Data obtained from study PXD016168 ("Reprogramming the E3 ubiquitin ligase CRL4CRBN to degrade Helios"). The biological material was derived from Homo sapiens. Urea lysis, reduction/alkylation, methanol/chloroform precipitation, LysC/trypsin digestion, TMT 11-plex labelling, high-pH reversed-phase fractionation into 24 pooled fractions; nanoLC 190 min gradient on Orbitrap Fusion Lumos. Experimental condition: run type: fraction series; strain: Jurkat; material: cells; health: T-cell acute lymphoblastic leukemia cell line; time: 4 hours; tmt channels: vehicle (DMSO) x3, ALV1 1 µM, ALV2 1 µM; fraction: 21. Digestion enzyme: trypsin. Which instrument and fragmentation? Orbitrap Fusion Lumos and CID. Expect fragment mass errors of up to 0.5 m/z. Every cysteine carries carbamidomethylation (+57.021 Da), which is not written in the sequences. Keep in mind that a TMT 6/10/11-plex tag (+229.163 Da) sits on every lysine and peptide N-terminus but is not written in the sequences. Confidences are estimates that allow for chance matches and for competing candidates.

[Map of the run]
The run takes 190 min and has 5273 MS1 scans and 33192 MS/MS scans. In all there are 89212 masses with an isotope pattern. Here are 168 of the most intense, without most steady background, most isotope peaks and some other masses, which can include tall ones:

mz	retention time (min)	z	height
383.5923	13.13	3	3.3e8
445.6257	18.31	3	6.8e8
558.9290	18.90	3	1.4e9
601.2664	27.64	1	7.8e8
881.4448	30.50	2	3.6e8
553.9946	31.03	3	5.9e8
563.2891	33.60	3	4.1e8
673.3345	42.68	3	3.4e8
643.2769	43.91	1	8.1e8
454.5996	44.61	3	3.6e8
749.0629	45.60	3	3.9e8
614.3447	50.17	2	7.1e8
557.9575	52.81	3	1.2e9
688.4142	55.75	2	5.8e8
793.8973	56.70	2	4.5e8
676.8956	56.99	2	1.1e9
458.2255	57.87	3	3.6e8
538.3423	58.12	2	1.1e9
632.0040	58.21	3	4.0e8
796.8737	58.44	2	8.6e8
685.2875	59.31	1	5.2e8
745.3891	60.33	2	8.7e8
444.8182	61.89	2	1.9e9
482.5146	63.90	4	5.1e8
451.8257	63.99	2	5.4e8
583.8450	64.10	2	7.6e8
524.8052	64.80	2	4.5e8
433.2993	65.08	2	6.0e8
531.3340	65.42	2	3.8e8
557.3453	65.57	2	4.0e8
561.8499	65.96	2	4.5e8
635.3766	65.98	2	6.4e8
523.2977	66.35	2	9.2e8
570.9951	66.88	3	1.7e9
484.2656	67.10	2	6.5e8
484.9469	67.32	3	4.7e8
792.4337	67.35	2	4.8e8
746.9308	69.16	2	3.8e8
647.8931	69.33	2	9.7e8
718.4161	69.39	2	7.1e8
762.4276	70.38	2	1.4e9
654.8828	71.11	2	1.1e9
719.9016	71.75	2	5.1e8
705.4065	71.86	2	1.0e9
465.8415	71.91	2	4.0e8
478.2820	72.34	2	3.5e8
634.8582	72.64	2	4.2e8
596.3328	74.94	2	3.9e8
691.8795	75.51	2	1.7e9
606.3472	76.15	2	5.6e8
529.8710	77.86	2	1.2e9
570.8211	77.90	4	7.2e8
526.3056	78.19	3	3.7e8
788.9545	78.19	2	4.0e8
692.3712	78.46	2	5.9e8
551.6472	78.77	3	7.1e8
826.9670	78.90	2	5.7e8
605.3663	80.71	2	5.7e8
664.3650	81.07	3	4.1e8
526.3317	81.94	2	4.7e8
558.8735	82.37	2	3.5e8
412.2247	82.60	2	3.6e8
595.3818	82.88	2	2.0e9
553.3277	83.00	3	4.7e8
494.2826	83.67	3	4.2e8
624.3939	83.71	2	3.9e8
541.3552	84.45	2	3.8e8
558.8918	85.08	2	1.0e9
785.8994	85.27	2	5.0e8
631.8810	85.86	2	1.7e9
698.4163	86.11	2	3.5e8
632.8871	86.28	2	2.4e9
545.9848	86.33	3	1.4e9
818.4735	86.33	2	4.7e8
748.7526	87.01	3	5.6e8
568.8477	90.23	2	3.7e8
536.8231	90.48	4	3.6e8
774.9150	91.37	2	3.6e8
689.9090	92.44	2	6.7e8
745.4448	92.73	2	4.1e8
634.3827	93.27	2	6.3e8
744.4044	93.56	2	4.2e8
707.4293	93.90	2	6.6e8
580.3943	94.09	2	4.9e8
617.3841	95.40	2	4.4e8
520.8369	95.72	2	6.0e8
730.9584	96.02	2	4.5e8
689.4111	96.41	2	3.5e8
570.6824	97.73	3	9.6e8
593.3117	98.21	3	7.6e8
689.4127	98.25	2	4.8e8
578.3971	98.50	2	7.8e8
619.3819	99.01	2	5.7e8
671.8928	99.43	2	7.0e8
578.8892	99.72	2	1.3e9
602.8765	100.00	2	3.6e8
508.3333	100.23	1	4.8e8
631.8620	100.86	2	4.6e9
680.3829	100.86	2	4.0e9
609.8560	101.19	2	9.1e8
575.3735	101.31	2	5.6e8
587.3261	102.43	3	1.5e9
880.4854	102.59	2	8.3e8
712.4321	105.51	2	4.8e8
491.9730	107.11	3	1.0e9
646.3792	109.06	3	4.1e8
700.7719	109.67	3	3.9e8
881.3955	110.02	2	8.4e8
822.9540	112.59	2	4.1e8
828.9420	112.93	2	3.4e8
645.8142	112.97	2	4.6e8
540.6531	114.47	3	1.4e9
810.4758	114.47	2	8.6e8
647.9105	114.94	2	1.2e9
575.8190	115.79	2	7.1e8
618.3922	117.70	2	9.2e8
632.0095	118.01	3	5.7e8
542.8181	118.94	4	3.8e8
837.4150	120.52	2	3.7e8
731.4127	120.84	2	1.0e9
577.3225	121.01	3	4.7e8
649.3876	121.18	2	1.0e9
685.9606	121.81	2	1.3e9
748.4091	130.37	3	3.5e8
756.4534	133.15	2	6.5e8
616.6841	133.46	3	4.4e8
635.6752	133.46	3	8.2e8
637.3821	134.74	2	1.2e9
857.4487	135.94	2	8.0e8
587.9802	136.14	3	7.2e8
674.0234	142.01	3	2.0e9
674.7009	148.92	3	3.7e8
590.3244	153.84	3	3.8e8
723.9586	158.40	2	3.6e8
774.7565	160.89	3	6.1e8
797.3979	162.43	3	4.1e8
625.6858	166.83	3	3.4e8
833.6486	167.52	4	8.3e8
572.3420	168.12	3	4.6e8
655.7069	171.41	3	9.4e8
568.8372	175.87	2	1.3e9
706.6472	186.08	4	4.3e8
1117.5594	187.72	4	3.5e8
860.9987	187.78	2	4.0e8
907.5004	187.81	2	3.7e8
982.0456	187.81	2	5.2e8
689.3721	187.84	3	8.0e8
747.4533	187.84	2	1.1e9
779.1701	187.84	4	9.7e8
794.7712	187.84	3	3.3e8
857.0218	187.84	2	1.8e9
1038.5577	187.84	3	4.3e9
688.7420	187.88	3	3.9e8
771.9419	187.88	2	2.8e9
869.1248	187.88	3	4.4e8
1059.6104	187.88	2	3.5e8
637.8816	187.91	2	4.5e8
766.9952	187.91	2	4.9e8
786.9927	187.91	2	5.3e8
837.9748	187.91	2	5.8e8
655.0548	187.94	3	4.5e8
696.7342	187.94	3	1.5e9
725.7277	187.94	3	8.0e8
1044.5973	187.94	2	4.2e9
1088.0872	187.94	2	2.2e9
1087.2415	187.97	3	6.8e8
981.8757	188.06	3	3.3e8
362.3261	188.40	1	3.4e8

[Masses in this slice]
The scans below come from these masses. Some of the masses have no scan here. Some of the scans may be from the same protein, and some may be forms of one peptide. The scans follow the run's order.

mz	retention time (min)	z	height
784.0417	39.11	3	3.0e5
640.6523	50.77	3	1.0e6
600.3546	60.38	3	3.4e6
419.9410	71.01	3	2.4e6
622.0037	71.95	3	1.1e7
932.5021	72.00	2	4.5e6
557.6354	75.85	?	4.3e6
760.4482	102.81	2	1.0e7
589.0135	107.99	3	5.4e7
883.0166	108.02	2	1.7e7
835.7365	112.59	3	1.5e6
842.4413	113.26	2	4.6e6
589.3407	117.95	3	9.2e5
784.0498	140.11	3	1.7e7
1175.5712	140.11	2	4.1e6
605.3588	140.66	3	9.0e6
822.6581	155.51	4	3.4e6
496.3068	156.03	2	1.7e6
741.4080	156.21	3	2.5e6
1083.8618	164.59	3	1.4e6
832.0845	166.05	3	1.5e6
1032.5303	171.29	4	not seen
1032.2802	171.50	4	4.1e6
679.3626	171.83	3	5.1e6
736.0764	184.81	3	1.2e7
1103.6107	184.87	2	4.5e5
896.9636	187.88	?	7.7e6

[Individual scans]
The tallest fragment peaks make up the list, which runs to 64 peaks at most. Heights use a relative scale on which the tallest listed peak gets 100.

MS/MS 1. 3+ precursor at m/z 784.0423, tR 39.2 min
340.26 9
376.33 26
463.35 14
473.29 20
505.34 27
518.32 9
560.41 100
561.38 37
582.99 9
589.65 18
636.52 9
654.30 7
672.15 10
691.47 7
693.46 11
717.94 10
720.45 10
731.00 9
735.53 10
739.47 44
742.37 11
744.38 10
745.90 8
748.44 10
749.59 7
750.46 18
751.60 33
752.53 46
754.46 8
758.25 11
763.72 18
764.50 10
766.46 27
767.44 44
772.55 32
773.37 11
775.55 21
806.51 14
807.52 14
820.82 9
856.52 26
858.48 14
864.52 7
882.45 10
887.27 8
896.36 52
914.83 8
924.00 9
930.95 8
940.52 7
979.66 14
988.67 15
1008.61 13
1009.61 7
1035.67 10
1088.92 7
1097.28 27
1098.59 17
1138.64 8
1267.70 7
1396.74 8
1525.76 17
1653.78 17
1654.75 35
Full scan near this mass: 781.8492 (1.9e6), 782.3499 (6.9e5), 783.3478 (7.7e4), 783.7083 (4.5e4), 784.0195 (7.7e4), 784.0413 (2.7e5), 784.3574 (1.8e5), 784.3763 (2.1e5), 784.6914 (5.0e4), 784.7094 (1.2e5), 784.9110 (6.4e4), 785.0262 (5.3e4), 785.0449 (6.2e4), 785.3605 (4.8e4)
Peaks accounted for:
376.33	y1
463.35	y2
560.41	y3
672.15	y9++
772.55	y11++
979.66	y15++
691.47	b4
806.51	b5
1008.61	b7
1653.78	b12
896.36	b13++
720.45	y10-H2O++
561.38	y3 13C
1009.61	b7 13C
Best match: YGLQDSDEEEEEHPSK
P(correct): 0.99

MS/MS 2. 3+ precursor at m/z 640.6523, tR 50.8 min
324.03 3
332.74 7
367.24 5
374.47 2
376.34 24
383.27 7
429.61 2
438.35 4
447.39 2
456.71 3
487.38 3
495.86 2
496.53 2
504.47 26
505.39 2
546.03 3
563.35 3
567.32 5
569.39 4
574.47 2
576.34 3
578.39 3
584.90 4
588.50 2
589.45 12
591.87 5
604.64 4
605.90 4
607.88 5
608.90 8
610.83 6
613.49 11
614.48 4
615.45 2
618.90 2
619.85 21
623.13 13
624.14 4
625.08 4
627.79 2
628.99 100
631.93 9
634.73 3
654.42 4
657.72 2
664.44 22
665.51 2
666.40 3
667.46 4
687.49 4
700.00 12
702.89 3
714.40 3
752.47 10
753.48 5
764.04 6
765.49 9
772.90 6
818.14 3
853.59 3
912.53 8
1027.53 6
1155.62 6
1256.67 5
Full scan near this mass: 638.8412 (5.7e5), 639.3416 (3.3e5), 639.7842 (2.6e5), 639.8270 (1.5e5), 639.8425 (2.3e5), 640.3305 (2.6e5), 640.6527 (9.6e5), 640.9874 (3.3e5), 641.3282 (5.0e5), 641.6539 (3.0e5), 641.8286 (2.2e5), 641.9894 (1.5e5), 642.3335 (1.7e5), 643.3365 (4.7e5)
Peaks accounted for:
376.34	y1
504.47	y2
664.44	y3
765.49	y4
447.39	y5++
584.90	y7++
666.40	y8++
589.45	b3
752.47	b4
912.53	b5
1027.53	b6
1155.62	b7
578.39	b7++
1256.67	b8
628.99	b8++
487.38	y2-NH3
619.85	b8-H2O++
700.00	b9-H2O++
505.39	y2 13C
665.51	y3 13C
753.48	b4 13C
Best match: M[Oxidation]VIYCDQTCQK
P(correct): 0.99

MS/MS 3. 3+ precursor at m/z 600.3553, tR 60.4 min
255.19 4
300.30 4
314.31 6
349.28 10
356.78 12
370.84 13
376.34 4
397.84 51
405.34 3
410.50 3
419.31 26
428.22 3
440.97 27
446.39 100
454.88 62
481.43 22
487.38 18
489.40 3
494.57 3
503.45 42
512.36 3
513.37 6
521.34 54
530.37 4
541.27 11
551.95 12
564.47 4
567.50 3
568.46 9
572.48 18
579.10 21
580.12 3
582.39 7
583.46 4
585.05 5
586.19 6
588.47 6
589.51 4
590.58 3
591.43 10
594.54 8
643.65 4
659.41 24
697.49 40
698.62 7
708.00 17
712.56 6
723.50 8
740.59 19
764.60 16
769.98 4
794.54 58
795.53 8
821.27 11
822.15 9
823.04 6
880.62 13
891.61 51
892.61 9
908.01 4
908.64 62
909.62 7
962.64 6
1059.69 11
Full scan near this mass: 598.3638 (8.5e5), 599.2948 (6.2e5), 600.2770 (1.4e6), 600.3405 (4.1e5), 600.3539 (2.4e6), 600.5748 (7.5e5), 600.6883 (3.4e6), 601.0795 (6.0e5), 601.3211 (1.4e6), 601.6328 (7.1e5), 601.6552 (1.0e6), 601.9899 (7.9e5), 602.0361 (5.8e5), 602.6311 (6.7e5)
Peaks accounted for:
513.37	y4
697.49	y6
349.28	y6++
794.54	y7
397.84	y7++
891.61	y8
446.39	y8++
962.64	y9
1059.69	y10
530.37	y10++
314.31	b4++
740.59	b5
370.84	b5++
419.31	b6++
908.64	b7
454.88	b7++
503.45	b8++
551.95	b9++
764.60	b13++
255.19	y2-NH3
582.39	y5-H2O
521.34	y10-H2O++
723.50	b5-NH3
591.43	b10-H2O++
512.36	a3
712.56	a5
698.62	y6 13C
795.53	y7 13C
892.61	y8 13C
909.62	b7 13C
Best match: RPGSLPAPPPSQLPR
P(correct): 0.99

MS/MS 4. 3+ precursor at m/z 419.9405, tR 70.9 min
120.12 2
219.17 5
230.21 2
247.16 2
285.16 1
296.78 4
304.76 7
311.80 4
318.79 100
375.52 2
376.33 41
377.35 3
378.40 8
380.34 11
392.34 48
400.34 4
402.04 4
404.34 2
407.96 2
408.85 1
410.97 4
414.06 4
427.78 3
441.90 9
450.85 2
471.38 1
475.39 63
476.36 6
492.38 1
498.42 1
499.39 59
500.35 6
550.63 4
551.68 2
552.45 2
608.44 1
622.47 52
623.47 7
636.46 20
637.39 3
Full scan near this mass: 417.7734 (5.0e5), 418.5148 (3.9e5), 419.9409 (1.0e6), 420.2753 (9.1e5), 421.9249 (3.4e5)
Peaks accounted for:
376.33	y1
475.39	y2
622.47	y3
311.80	y3++
380.34	y4++
400.34	b2
499.39	b3
636.46	b4
318.79	b4++
392.34	b5++
441.90	b6++
377.35	y1 13C
476.36	y2 13C
500.35	b3 13C
623.47	y3 13C
637.39	b4 13C
Best match: VAVHFVK
P(correct): 0.99

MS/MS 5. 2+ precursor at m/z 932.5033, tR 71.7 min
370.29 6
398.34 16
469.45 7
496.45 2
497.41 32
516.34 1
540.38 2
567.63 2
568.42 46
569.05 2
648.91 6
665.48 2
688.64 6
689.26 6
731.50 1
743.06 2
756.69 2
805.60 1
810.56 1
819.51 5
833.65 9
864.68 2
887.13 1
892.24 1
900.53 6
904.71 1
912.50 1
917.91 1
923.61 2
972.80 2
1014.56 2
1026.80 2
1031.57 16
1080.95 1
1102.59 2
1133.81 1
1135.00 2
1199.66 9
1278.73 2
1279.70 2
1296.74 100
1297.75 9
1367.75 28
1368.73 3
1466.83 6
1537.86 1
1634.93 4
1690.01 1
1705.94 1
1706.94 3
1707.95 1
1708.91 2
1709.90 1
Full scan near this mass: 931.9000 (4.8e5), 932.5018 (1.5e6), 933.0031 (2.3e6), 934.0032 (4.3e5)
Peaks accounted for:
1031.57	y9
1199.66	y11
1296.74	y12
648.91	y12++
1367.75	y13
1466.83	y14
398.34	b2
497.41	b3
568.42	b4
665.48	b5
833.65	b7
819.51	y7-H2O
1278.73	y12-H2O
370.29	a2
469.45	a3
540.38	a4
1297.75	y12 13C
1368.73	y13 13C
Best match: PAVAPPAPPSSSQLCR
P(correct): 0.99

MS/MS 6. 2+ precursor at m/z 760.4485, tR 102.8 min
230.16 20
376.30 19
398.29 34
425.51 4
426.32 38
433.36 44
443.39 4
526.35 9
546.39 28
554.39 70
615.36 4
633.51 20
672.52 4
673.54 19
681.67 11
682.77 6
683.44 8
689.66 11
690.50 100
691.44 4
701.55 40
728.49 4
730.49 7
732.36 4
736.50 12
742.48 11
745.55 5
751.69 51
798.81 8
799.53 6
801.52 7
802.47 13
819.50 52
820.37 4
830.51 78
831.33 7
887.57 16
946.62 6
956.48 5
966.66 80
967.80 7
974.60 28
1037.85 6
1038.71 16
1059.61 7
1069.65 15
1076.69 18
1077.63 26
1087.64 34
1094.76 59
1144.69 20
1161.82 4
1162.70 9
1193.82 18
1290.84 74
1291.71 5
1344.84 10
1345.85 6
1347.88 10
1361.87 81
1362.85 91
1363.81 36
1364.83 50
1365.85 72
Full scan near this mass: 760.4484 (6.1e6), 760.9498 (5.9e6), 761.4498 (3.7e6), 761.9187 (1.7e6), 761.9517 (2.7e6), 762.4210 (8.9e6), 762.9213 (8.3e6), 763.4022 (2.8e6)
Peaks accounted for:
376.30	y1
433.36	y2
546.39	y3
633.51	y4
690.50	y5
819.50	y6
966.66	y7
1094.76	y8
1193.82	y9
426.32	b2
554.39	b3
701.55	b4
830.51	b5
887.57	b6
974.60	b7
1087.64	b8
1144.69	b9
672.52	y5-H2O
801.52	y6-H2O
802.47	y6-NH3
1076.69	y8-H2O
1077.63	y8-NH3
683.44	b4-H2O
956.48	b7-H2O
1069.65	b8-H2O
398.29	a2
526.35	a3
946.62	a7
1059.61	a8
673.54	a4 or y5-NH3
751.69	prec-H2O++
691.44	y5 13C
820.37	y6 13C
831.33	b5 13C
967.80	y7 13C
Best match: PVQFEGSLGK
P(correct): 0.99

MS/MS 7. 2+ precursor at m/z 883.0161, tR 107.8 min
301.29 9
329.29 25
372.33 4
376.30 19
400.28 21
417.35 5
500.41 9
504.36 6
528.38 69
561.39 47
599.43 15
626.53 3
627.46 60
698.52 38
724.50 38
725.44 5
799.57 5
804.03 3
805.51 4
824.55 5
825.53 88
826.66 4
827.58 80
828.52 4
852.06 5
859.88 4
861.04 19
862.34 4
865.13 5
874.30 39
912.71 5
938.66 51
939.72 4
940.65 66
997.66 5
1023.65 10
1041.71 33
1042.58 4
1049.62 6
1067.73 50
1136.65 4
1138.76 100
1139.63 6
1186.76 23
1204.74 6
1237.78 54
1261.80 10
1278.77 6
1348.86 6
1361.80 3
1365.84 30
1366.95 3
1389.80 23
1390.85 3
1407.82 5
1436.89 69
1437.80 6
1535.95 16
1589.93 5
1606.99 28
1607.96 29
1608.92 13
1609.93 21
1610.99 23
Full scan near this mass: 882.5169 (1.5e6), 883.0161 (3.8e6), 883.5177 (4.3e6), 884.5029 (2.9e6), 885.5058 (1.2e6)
Peaks accounted for:
376.30	y1
504.36	y2
561.39	y3
724.50	y4
825.53	y5
938.66	y6
1067.73	y7
1138.76	y8
1237.78	y9
1365.84	y10
1436.89	y11
329.29	b1
400.28	b2
528.38	b3
627.46	b4
698.52	b5
827.58	b6
940.65	b7
1041.71	b8
1204.74	b9
1261.80	b10
1389.80	b11
1049.62	y7-H2O
1348.86	y10-NH3
1023.65	b8-H2O
1186.76	b9-H2O
301.29	a1
372.33	a2
500.41	a3
599.43	a4
799.57	a6
912.71	a7
1361.80	a11
874.30	prec-H2O++
725.44	y4 13C
826.66	y5 13C
828.52	b6 13C
939.72	y6 13C
1042.58	b8 13C
1139.63	y8 13C
1366.95	y10 13C
1390.85	b11 13C
1437.80	y11 13C
Best match: VAQVAEITYGQK
P(correct): 0.99

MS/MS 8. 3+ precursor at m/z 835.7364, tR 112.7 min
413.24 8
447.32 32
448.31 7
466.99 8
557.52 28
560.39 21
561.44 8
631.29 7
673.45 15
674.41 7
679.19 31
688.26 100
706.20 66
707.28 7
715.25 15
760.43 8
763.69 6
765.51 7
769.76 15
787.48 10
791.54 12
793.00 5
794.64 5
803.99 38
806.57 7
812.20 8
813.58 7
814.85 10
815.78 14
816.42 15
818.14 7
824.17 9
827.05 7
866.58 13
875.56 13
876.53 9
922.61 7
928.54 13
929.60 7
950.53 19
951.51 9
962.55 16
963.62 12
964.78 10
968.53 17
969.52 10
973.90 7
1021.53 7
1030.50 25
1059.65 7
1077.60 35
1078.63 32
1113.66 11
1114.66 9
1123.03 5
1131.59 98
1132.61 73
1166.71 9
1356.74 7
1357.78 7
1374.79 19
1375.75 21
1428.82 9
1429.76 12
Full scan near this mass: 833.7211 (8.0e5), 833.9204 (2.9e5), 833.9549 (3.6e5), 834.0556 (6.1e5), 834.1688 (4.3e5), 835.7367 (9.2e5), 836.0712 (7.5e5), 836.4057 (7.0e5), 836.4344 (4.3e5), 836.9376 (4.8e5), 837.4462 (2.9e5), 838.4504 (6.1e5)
Peaks accounted for:
447.32	y4
560.39	y5
673.45	y6
875.56	y8
962.55	y9
1077.60	y10
1374.79	y13
688.26	y13++
769.76	y14++
794.64	b5
968.53	b7
1131.59	b8
1428.82	b11
715.25	b11++
1059.65	y10-H2O
1356.74	y13-H2O
803.99	y15-H2O++
950.53	b7-H2O
706.20	b11-H2O++
1113.66	b19-H2O++ or b8-H2O
448.31	y4 13C
561.44	y5 13C
674.41	y6 13C
876.53	y8 13C
963.62	y9 13C
969.52	b7 13C
1132.61	b8 13C
Best match: FQSDSSSYPTVDSN[Deamidated]SLLGQSR
P(correct): 0.95

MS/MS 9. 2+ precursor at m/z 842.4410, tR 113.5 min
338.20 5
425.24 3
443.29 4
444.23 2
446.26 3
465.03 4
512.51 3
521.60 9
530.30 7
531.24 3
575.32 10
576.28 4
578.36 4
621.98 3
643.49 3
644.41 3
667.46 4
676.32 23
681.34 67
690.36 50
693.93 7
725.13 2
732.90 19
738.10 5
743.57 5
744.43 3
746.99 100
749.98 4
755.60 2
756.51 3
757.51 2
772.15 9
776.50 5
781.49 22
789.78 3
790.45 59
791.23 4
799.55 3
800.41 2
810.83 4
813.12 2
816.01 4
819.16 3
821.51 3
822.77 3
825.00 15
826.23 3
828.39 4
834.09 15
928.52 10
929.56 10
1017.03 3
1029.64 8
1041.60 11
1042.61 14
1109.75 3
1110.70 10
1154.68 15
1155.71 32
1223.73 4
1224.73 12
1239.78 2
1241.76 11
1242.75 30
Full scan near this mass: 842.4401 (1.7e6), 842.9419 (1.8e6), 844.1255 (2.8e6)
Peaks accounted for:
443.29	y4
530.30	y5
643.49	y6
756.51	y7
1109.75	y11
446.26	b2
575.32	b3
743.57	b5
800.41	b6
928.52	b7
1041.60	b8
1154.68	b9
1241.76	b10
690.36	b11++
425.24	y4-H2O
1223.73	b10-H2O
1224.73	b10-NH3
531.24	y5 13C
576.28	b3 13C
744.43	b5 13C
Best match: SEEPAGQILSHLSS
P(correct): 0.99

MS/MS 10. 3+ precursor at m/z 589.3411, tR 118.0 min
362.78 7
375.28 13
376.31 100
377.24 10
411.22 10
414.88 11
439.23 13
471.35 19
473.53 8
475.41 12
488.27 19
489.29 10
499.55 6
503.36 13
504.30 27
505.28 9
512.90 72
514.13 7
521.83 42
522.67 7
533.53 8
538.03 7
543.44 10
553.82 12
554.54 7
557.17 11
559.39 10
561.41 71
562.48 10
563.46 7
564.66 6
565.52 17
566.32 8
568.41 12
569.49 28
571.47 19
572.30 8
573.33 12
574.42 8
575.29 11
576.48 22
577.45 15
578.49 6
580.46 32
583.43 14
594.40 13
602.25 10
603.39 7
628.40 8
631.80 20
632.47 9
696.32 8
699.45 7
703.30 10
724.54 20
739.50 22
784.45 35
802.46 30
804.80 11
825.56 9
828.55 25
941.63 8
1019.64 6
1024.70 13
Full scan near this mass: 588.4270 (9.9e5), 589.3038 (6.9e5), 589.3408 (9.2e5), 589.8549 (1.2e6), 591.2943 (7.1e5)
Relative to scan 7, this peptide measures about 0.98 Da heavier. The peaks in common include that scan's y1, y2, y3, y4 and y5.
Peaks accounted for:
376.31	y1
504.30	y2
561.41	y3
724.54	y4
362.78	y4++
825.56	y5
628.40	b4
699.45	b5
828.55	b6
414.88	b6++
941.63	b7
471.35	b7++
521.83	b8++
631.80	b10++
543.44	y3-H2O
512.90	b8-H2O++
594.40	b9-H2O++
583.43	prec-H2O+++
377.24	y1 13C
505.28	y2 13C
562.48	y3 13C
Best match: VAQ[Deamidated]VAEITYGQK
P(correct): 0.95

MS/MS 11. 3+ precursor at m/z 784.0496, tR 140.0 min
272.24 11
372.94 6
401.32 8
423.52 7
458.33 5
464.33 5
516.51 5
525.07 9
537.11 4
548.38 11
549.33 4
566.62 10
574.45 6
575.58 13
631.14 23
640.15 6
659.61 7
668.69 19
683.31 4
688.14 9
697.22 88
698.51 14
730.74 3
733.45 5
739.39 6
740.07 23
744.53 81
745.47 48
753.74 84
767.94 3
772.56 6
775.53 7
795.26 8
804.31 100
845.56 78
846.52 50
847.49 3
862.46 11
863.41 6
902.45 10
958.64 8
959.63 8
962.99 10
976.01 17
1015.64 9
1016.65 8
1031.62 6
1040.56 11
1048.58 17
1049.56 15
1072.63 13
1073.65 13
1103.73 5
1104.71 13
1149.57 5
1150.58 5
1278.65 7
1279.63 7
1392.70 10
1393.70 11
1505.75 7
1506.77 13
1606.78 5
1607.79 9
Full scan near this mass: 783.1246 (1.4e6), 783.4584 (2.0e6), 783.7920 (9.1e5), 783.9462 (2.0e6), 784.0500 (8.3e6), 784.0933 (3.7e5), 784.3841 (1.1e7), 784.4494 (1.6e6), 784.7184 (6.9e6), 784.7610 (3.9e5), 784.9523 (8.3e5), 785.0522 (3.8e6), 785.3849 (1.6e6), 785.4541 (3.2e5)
Peaks accounted for:
272.24	y2
401.32	y3
548.38	y4
744.53	y6
372.94	y6++
845.56	y7
423.52	y7++
958.64	y8
1015.64	y9
1072.63	y10
537.11	y10++
516.51	b3
733.45	b5
862.46	b6
1048.58	b7
525.07	b7++
1149.57	b8
575.58	b8++
1278.65	b9
640.15	b9++
668.69	b10++
1392.70	b11
697.22	b11++
1505.75	b12
753.74	b12++
1606.78	b13
804.31	b13++
631.14	b9-H2O++
659.61	b10-H2O++
688.14	b11-H2O++
549.33	y4 13C
745.47	y6 13C
846.52	y7 13C
863.41	b6 13C
1279.63	b9 13C
Best match: TGQGCEWTEGGITPVFEPR
P(correct): 0.99

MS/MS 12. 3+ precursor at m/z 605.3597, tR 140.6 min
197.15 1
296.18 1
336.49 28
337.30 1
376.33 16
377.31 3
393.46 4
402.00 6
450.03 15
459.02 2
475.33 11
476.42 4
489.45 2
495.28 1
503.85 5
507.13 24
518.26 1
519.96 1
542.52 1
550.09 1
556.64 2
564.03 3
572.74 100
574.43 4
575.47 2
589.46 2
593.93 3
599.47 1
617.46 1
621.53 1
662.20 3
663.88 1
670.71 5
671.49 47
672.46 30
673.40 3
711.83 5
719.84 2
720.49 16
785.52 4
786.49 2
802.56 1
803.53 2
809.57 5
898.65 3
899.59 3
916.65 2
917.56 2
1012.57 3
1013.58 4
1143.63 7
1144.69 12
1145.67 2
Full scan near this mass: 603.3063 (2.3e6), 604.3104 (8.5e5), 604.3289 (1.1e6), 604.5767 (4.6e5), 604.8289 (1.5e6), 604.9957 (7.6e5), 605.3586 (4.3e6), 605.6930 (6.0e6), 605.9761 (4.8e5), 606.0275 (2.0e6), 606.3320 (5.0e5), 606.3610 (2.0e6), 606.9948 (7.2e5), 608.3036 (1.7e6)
Peaks accounted for:
376.33	y1
475.33	y2
574.43	y3
671.49	y4
336.49	y4++
802.56	y5
402.00	y5++
916.65	y6
459.02	y6++
898.65	b6
450.03	b6++
1012.57	b7
1143.63	b8
572.74	b8++
507.13	b7++ or y7-NH3++
377.31	y1 13C
476.42	y2 13C
Best match: ENAQLLNMPVVK
P(correct): 0.99

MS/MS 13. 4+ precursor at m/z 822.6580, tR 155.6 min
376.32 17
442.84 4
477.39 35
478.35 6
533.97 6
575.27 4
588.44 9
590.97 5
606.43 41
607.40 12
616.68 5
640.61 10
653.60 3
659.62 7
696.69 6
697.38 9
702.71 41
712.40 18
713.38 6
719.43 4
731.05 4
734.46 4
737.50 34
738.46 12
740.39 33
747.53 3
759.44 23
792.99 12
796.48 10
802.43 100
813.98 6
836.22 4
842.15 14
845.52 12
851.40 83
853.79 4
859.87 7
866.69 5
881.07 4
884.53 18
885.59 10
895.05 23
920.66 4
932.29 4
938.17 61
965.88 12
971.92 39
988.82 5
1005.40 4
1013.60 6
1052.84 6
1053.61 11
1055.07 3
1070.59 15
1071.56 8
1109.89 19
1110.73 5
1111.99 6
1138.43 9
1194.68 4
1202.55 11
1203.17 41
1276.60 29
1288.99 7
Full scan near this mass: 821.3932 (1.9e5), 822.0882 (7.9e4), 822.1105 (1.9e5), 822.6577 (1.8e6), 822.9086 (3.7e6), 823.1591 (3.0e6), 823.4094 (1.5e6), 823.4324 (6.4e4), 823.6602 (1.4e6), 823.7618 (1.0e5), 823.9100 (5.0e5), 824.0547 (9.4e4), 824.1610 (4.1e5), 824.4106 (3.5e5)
Peaks accounted for:
376.32	y1
477.39	y2
606.43	y3
737.50	y4
884.53	y5
442.84	y5++
1013.60	y6
1070.59	y7
575.27	b3
712.40	b4
533.97	b8++
590.97	b9++
640.61	b10++
747.53	b12++
702.71	b17+++
1109.89	b18++
740.39	b18+++
1138.43	b19++
759.44	b19+++
1202.55	b20++
802.43	b20+++
1276.60	b21++
851.40	b21+++
895.05	b22+++
938.17	b23+++
971.92	b24+++
588.44	y3-H2O
719.43	y4-H2O
478.35	y2 13C
607.40	y3 13C
713.38	b4 13C
738.46	y4 13C
885.59	y5 13C
1071.56	y7 13C
Best match: CANHPSAVNVLTEHSEELGEFMETK
P(correct): 0.99

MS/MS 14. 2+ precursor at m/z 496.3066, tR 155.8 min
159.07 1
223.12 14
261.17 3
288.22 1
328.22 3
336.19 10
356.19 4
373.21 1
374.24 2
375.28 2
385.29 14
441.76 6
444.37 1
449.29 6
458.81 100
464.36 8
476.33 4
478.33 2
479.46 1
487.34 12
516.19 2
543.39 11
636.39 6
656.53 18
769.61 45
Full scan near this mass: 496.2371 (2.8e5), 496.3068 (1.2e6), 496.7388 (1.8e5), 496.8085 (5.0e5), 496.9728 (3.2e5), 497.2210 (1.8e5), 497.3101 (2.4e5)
Peaks accounted for:
223.12	y2
336.19	y3
449.29	y4
444.37	b2
543.39	b3
656.53	b4
769.61	b5
487.34	prec-H2O++
Best match: TLVLLM[Oxidation]G
P(correct): 0.99

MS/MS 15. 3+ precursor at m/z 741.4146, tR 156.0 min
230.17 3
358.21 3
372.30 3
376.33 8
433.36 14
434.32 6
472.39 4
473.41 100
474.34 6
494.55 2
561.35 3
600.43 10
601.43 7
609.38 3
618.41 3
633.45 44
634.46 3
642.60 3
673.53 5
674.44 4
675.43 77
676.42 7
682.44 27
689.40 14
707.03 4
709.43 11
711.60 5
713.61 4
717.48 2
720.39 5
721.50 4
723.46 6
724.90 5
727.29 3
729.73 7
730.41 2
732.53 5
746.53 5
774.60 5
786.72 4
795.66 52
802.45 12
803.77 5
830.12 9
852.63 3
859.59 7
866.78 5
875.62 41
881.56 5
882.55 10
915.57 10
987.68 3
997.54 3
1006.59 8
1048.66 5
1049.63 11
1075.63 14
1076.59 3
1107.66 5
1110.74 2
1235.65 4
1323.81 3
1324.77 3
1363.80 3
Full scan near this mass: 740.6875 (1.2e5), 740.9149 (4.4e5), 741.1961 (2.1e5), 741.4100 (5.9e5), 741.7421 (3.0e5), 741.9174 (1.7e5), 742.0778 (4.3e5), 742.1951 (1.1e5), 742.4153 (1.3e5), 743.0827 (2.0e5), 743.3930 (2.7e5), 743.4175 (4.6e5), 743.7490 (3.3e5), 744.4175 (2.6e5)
Peaks accounted for:
376.33	y1
473.41	y2
633.45	y3
746.53	y4
987.68	y6
774.60	y11++
358.21	b1
675.43	b4
1006.59	b7
1107.66	b8
1235.65	b9
618.41	b9++
795.66	b12++
875.62	b13++
682.44	y9++ or b10++
474.34	y2 13C
634.46	y3 13C
676.42	b4 13C
Best match: QM[Oxidation]AVPSFTQQILCPK
P(correct): 0.90

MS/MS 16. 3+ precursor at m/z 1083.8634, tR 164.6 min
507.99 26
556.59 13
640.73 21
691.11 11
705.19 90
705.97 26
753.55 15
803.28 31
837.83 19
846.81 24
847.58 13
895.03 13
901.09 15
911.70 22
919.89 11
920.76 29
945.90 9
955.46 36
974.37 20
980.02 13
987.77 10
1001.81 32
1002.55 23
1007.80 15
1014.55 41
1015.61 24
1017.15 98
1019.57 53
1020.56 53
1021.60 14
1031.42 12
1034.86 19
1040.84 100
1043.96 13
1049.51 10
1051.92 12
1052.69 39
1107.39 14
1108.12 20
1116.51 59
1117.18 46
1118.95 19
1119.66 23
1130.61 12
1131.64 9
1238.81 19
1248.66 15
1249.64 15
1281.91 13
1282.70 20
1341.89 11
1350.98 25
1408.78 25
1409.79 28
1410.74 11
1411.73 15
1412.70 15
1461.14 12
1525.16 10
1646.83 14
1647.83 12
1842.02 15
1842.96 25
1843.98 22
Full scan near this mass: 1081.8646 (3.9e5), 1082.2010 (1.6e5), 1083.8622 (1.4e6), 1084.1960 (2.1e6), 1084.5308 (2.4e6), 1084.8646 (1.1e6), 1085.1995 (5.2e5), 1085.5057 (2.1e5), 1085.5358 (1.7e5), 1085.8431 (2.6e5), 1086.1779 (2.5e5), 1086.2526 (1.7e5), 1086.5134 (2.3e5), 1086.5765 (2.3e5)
Peaks accounted for:
1019.57	y9
1248.66	y11
1411.73	y12
1842.02	y16
1118.95	y20++
1014.55	b7
507.99	b7++
556.59	b8++
640.73	b10++
1408.78	b11
705.19	b11++
753.55	b12++
803.28	b13++
846.81	b14++
919.89	b15++
1001.81	b16++
1051.92	b17++
1116.51	b18++
1281.91	b21++
1002.55	y9-NH3
1130.61	y10-NH3
1015.61	b7 13C
1131.64	y10-NH3 13C
1412.70	y12 13C
Best match: ERPGSEEPPAEPVSFYTQPFSHYGQAL
P(correct): 0.99

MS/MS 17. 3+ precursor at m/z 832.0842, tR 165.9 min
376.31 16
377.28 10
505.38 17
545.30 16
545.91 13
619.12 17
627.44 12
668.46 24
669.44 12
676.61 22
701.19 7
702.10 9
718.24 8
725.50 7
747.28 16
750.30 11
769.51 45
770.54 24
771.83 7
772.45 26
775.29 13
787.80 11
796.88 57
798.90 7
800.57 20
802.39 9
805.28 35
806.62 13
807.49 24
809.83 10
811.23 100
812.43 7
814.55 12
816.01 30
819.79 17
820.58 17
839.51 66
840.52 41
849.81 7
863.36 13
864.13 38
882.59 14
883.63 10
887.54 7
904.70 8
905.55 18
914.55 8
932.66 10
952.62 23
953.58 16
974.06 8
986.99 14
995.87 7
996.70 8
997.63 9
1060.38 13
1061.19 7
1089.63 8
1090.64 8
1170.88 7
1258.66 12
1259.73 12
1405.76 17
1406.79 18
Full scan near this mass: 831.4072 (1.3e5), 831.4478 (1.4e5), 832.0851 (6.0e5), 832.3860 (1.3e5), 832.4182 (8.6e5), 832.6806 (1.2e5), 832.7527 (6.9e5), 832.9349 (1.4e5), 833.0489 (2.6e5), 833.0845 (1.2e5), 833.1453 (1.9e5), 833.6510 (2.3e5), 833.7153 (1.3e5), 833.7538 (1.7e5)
Peaks accounted for:
376.31	y1
505.38	y2
668.46	y3
769.51	y4
882.59	y5
996.70	y6
1258.66	y8
1405.76	y9
771.83	y10++
627.44	b3
839.51	b5
952.62	b6
1089.63	b7
545.30	b7++
619.12	b8++
676.61	b9++
750.30	b10++
863.36	b12++
995.87	b14++
1060.38	b15++
669.44	y3 13C
770.54	y4 13C
840.52	b5 13C
953.58	b6 13C
1259.73	y8 13C
1406.79	y9 13C
Best match: FSYPDIHFDM[Oxidation]NLTYEK
P(correct): 0.99

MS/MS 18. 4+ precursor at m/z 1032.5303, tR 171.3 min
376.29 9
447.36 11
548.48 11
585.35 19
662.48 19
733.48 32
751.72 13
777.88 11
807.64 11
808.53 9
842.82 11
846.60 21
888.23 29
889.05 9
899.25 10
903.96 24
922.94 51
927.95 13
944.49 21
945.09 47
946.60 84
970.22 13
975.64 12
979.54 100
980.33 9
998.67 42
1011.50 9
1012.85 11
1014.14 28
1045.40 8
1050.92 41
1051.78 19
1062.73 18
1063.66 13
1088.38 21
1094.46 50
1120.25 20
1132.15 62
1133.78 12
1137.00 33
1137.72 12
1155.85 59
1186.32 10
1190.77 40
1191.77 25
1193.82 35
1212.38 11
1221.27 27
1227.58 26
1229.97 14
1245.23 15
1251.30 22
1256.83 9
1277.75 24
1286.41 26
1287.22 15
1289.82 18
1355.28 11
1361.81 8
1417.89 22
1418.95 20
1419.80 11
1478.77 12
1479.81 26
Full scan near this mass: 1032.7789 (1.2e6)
Peaks accounted for:
376.29	y1
447.36	y2
548.48	y3
662.48	y4
733.48	y5
846.60	y6
975.64	y7
1062.73	y8
1133.78	y9
1190.77	y10
1289.82	y11
1417.89	y13
927.95	y17++
945.09	b14++
1137.00	b18++
1355.28	b22++
903.96	b22+++
922.94	b23+++
946.60	b24+++
979.54	b25+++
998.67	b26+++
1094.46	b29+++
1132.15	b30+++
1155.85	b31+++
1193.82	b32+++
1221.27	b20-H2O++
1277.75	b21-H2O++
1063.66	y8 13C
1191.77	y10 13C
1418.95	y13 13C
Best match: EAGQ[Deamidated]RPVEEFELCLPDGDVSIHGAVGASELANTAK via the M+1 peak
P(correct): 0.60
Other possibilities: EAGQRPVEEFELCLPDGDVSIHGAVGASELANTAK via the M+2 peak (confidence 0.30)
Either deamidation, or the instrument picked a heavier isotope.

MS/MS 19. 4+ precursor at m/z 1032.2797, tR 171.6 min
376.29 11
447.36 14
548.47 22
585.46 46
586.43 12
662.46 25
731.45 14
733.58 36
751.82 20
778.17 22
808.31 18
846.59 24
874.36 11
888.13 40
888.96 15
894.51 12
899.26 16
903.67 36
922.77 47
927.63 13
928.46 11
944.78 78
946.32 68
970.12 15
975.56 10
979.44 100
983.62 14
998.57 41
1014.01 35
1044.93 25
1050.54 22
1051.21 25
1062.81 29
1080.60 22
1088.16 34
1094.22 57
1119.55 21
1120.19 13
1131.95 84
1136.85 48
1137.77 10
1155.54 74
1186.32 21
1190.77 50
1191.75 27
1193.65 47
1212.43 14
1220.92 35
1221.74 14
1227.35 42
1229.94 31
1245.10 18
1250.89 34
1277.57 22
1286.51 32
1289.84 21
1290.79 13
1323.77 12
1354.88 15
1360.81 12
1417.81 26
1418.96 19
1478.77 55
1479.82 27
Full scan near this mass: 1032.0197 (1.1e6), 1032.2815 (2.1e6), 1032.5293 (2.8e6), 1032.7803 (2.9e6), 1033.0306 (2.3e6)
Peaks accounted for:
376.29	y1
447.36	y2
548.47	y3
662.46	y4
733.58	y5
846.59	y6
975.56	y7
1062.81	y8
1190.77	y10
1289.84	y11
1360.81	y12
1417.81	y13
778.17	y14++
927.63	y17++
1014.01	y19++
751.82	b11++
808.31	b12++
888.13	b13++
944.78	b14++
1050.54	b16++
1136.85	b18++
1186.32	b19++
1229.94	b20++
1286.51	b21++
903.67	b22+++
922.77	b23+++
946.32	b24+++
979.44	b25+++
998.57	b26+++
1094.22	b29+++
1131.95	b30+++
1155.54	b31+++
1193.65	b32+++
1227.35	b33+++
1250.89	b34+++
1220.92	b20-H2O++
1354.88	b22++ or b10-H2O
1191.75	y10 13C
1290.79	y11 13C
Best match: EAGQRPVEEFELCLPDGDVSIHGAVGASELANTAK via the M+1 peak
P(correct): 0.75
Other possibilities: EAGQ[Deamidated]RPVEEFELCLPDGDVSIHGAVGASELANTAK (confidence 0.15); none of these (confidence 0.10)
Either deamidation, or the instrument picked a heavier isotope.

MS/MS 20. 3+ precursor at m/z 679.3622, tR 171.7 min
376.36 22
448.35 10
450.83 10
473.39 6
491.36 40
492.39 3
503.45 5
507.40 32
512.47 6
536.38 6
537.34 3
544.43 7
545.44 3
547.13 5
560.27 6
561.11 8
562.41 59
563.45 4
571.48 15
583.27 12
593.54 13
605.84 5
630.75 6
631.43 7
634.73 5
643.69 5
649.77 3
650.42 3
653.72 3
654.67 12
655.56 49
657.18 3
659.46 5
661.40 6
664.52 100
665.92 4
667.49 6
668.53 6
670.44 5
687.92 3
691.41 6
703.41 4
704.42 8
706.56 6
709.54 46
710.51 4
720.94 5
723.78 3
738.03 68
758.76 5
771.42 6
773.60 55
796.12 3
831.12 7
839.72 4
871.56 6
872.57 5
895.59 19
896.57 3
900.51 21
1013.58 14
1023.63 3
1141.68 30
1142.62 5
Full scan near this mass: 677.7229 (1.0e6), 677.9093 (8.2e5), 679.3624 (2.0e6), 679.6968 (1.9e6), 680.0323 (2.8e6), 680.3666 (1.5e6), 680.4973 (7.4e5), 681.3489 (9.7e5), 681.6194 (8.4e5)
Peaks accounted for:
376.36	y1
491.36	y2
562.41	y3
709.54	y4
895.59	y5
448.35	y5++
1023.63	y6
512.47	y6++
771.42	b5
900.51	b6
450.83	b6++
1013.58	b7
507.40	b7++
1141.68	b8
571.48	b8++
664.52	b9++
738.03	b10++
773.60	b11++
831.12	b12++
473.39	y2-H2O
544.43	y3-H2O
655.56	b9-H2O++
492.39	y2 13C
563.45	y3 13C
710.51	y4 13C
896.57	y5 13C
1142.62	b8 13C
Best match: VESPEEIQWFADK
P(correct): 0.99

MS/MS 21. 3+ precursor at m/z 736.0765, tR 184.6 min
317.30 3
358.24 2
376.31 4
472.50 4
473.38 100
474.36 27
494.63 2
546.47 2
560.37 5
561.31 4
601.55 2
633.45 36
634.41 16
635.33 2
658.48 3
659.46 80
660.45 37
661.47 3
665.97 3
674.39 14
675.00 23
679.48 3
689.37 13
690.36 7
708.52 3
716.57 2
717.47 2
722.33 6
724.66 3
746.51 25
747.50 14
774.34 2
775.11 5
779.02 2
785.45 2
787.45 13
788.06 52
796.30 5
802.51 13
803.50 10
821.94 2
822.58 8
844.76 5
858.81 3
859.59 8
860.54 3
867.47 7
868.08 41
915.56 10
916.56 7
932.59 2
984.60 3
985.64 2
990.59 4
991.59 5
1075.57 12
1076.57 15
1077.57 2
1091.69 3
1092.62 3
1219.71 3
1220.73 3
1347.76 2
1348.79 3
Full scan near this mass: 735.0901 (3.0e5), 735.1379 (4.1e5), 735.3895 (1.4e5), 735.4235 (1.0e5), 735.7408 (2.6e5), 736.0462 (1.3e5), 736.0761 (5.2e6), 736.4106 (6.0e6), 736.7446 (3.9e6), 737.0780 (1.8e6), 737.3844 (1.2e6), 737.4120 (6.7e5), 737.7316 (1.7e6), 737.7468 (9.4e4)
Against scan 15, the neutral mass is about 16.01 Da lighter. The peaks in common include that scan's y1, y2, y3 and y4. Shifted by that mass, divided by the ion's charge: that scan's b4 to 659.46, b7 to 990.59, b8 to 1091.69, b9 to 1219.71, b12++ to 787.45.
Peaks accounted for:
376.31	y1
473.38	y2
633.45	y3
317.30	y3++
746.51	y4
859.59	y5
560.37	b3
659.46	b4
990.59	b7
1091.69	b8
1219.71	b9
1347.76	b10
674.39	b10++
787.45	b12++
867.47	b13++
474.36	y2 13C
634.41	y3 13C
660.45	b4 13C
747.50	y4 13C
860.54	y5 13C
1092.62	b8 13C
Best match: QMAVPSFTQQILCPK
P(correct): 0.99

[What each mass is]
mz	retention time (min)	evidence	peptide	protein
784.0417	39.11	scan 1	YGLQDSDEEEEEHPSK	NUP98
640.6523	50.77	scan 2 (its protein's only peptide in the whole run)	M[Oxidation]VIYCDQTCQK	ANKMY2 (rests on one peptide)
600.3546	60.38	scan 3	RPGSLPAPPPSQLPR	CUX1
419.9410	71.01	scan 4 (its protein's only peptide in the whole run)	VAVHFVK	POT1 (rests on one peptide)
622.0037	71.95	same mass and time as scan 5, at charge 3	PAVAPPAPPSSSQLCR	ZC3H14
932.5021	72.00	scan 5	PAVAPPAPPSSSQLCR	ZC3H14
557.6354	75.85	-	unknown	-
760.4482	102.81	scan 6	PVQFEGSLGK	PATL1
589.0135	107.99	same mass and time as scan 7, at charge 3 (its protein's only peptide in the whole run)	VAQVAEITYGQK	ERLIN2 (rests on one peptide)
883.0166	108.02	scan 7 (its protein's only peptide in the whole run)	VAQVAEITYGQK	ERLIN2 (rests on one peptide)
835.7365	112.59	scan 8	FQSDSSSYPTVDSN[Deamidated]SLLGQSR	SRRM2
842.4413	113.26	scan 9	SEEPAGQILSHLSS	SRRM2
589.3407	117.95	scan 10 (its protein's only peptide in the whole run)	VAQ[Deamidated]VAEITYGQK	ERLIN2 (rests on one peptide)
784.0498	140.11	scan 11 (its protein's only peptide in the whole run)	TGQGCEWTEGGITPVFEPR	SHPK (rests on one peptide)
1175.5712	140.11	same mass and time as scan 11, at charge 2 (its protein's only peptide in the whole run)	TGQGCEWTEGGITPVFEPR	SHPK (rests on one peptide)
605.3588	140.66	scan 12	ENAQLLNMPVVK	HAUS3
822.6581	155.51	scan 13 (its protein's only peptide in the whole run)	CANHPSAVNVLTEHSEELGEFMETK	ARHGEF7 (rests on one peptide)
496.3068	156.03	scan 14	TLVLLM[Oxidation]G	PFN1
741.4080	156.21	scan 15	QM[Oxidation]AVPSFTQQILCPK	PATL1
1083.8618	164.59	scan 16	ERPGSEEPPAEPVSFYTQPFSHYGQAL	RNPEP
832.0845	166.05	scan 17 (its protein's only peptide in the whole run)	FSYPDIHFDM[Oxidation]NLTYEK	IKZF2 (rests on one peptide)
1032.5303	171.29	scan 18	EAGQ[Deamidated]RPVEEFELCLPDGDVSIHGAVGASELANTAK via the M+1 peak (uncertain)	CIT
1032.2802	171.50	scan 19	EAGQRPVEEFELCLPDGDVSIHGAVGASELANTAK via the M+1 peak (uncertain)	CIT
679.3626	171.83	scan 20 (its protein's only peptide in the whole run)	VESPEEIQWFADK	CLYBL (rests on one peptide)
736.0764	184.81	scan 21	QMAVPSFTQQILCPK	PATL1
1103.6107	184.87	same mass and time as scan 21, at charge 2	QMAVPSFTQQILCPK	PATL1
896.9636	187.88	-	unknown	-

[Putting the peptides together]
- Scans 6, 15 and 21: 2 peptides of Protein PAT1 homolog 1 (PATL1, Q86TB9). These scans cover residues 198-212 and 475-484 of its 770 residues.
- Scans 8 and 9: 2 peptides of Serine/arginine repetitive matrix protein 2 (SRRM2, Q9UQ35). These scans cover residues 1138-1158 and 1245-1258 of its 2752 residues.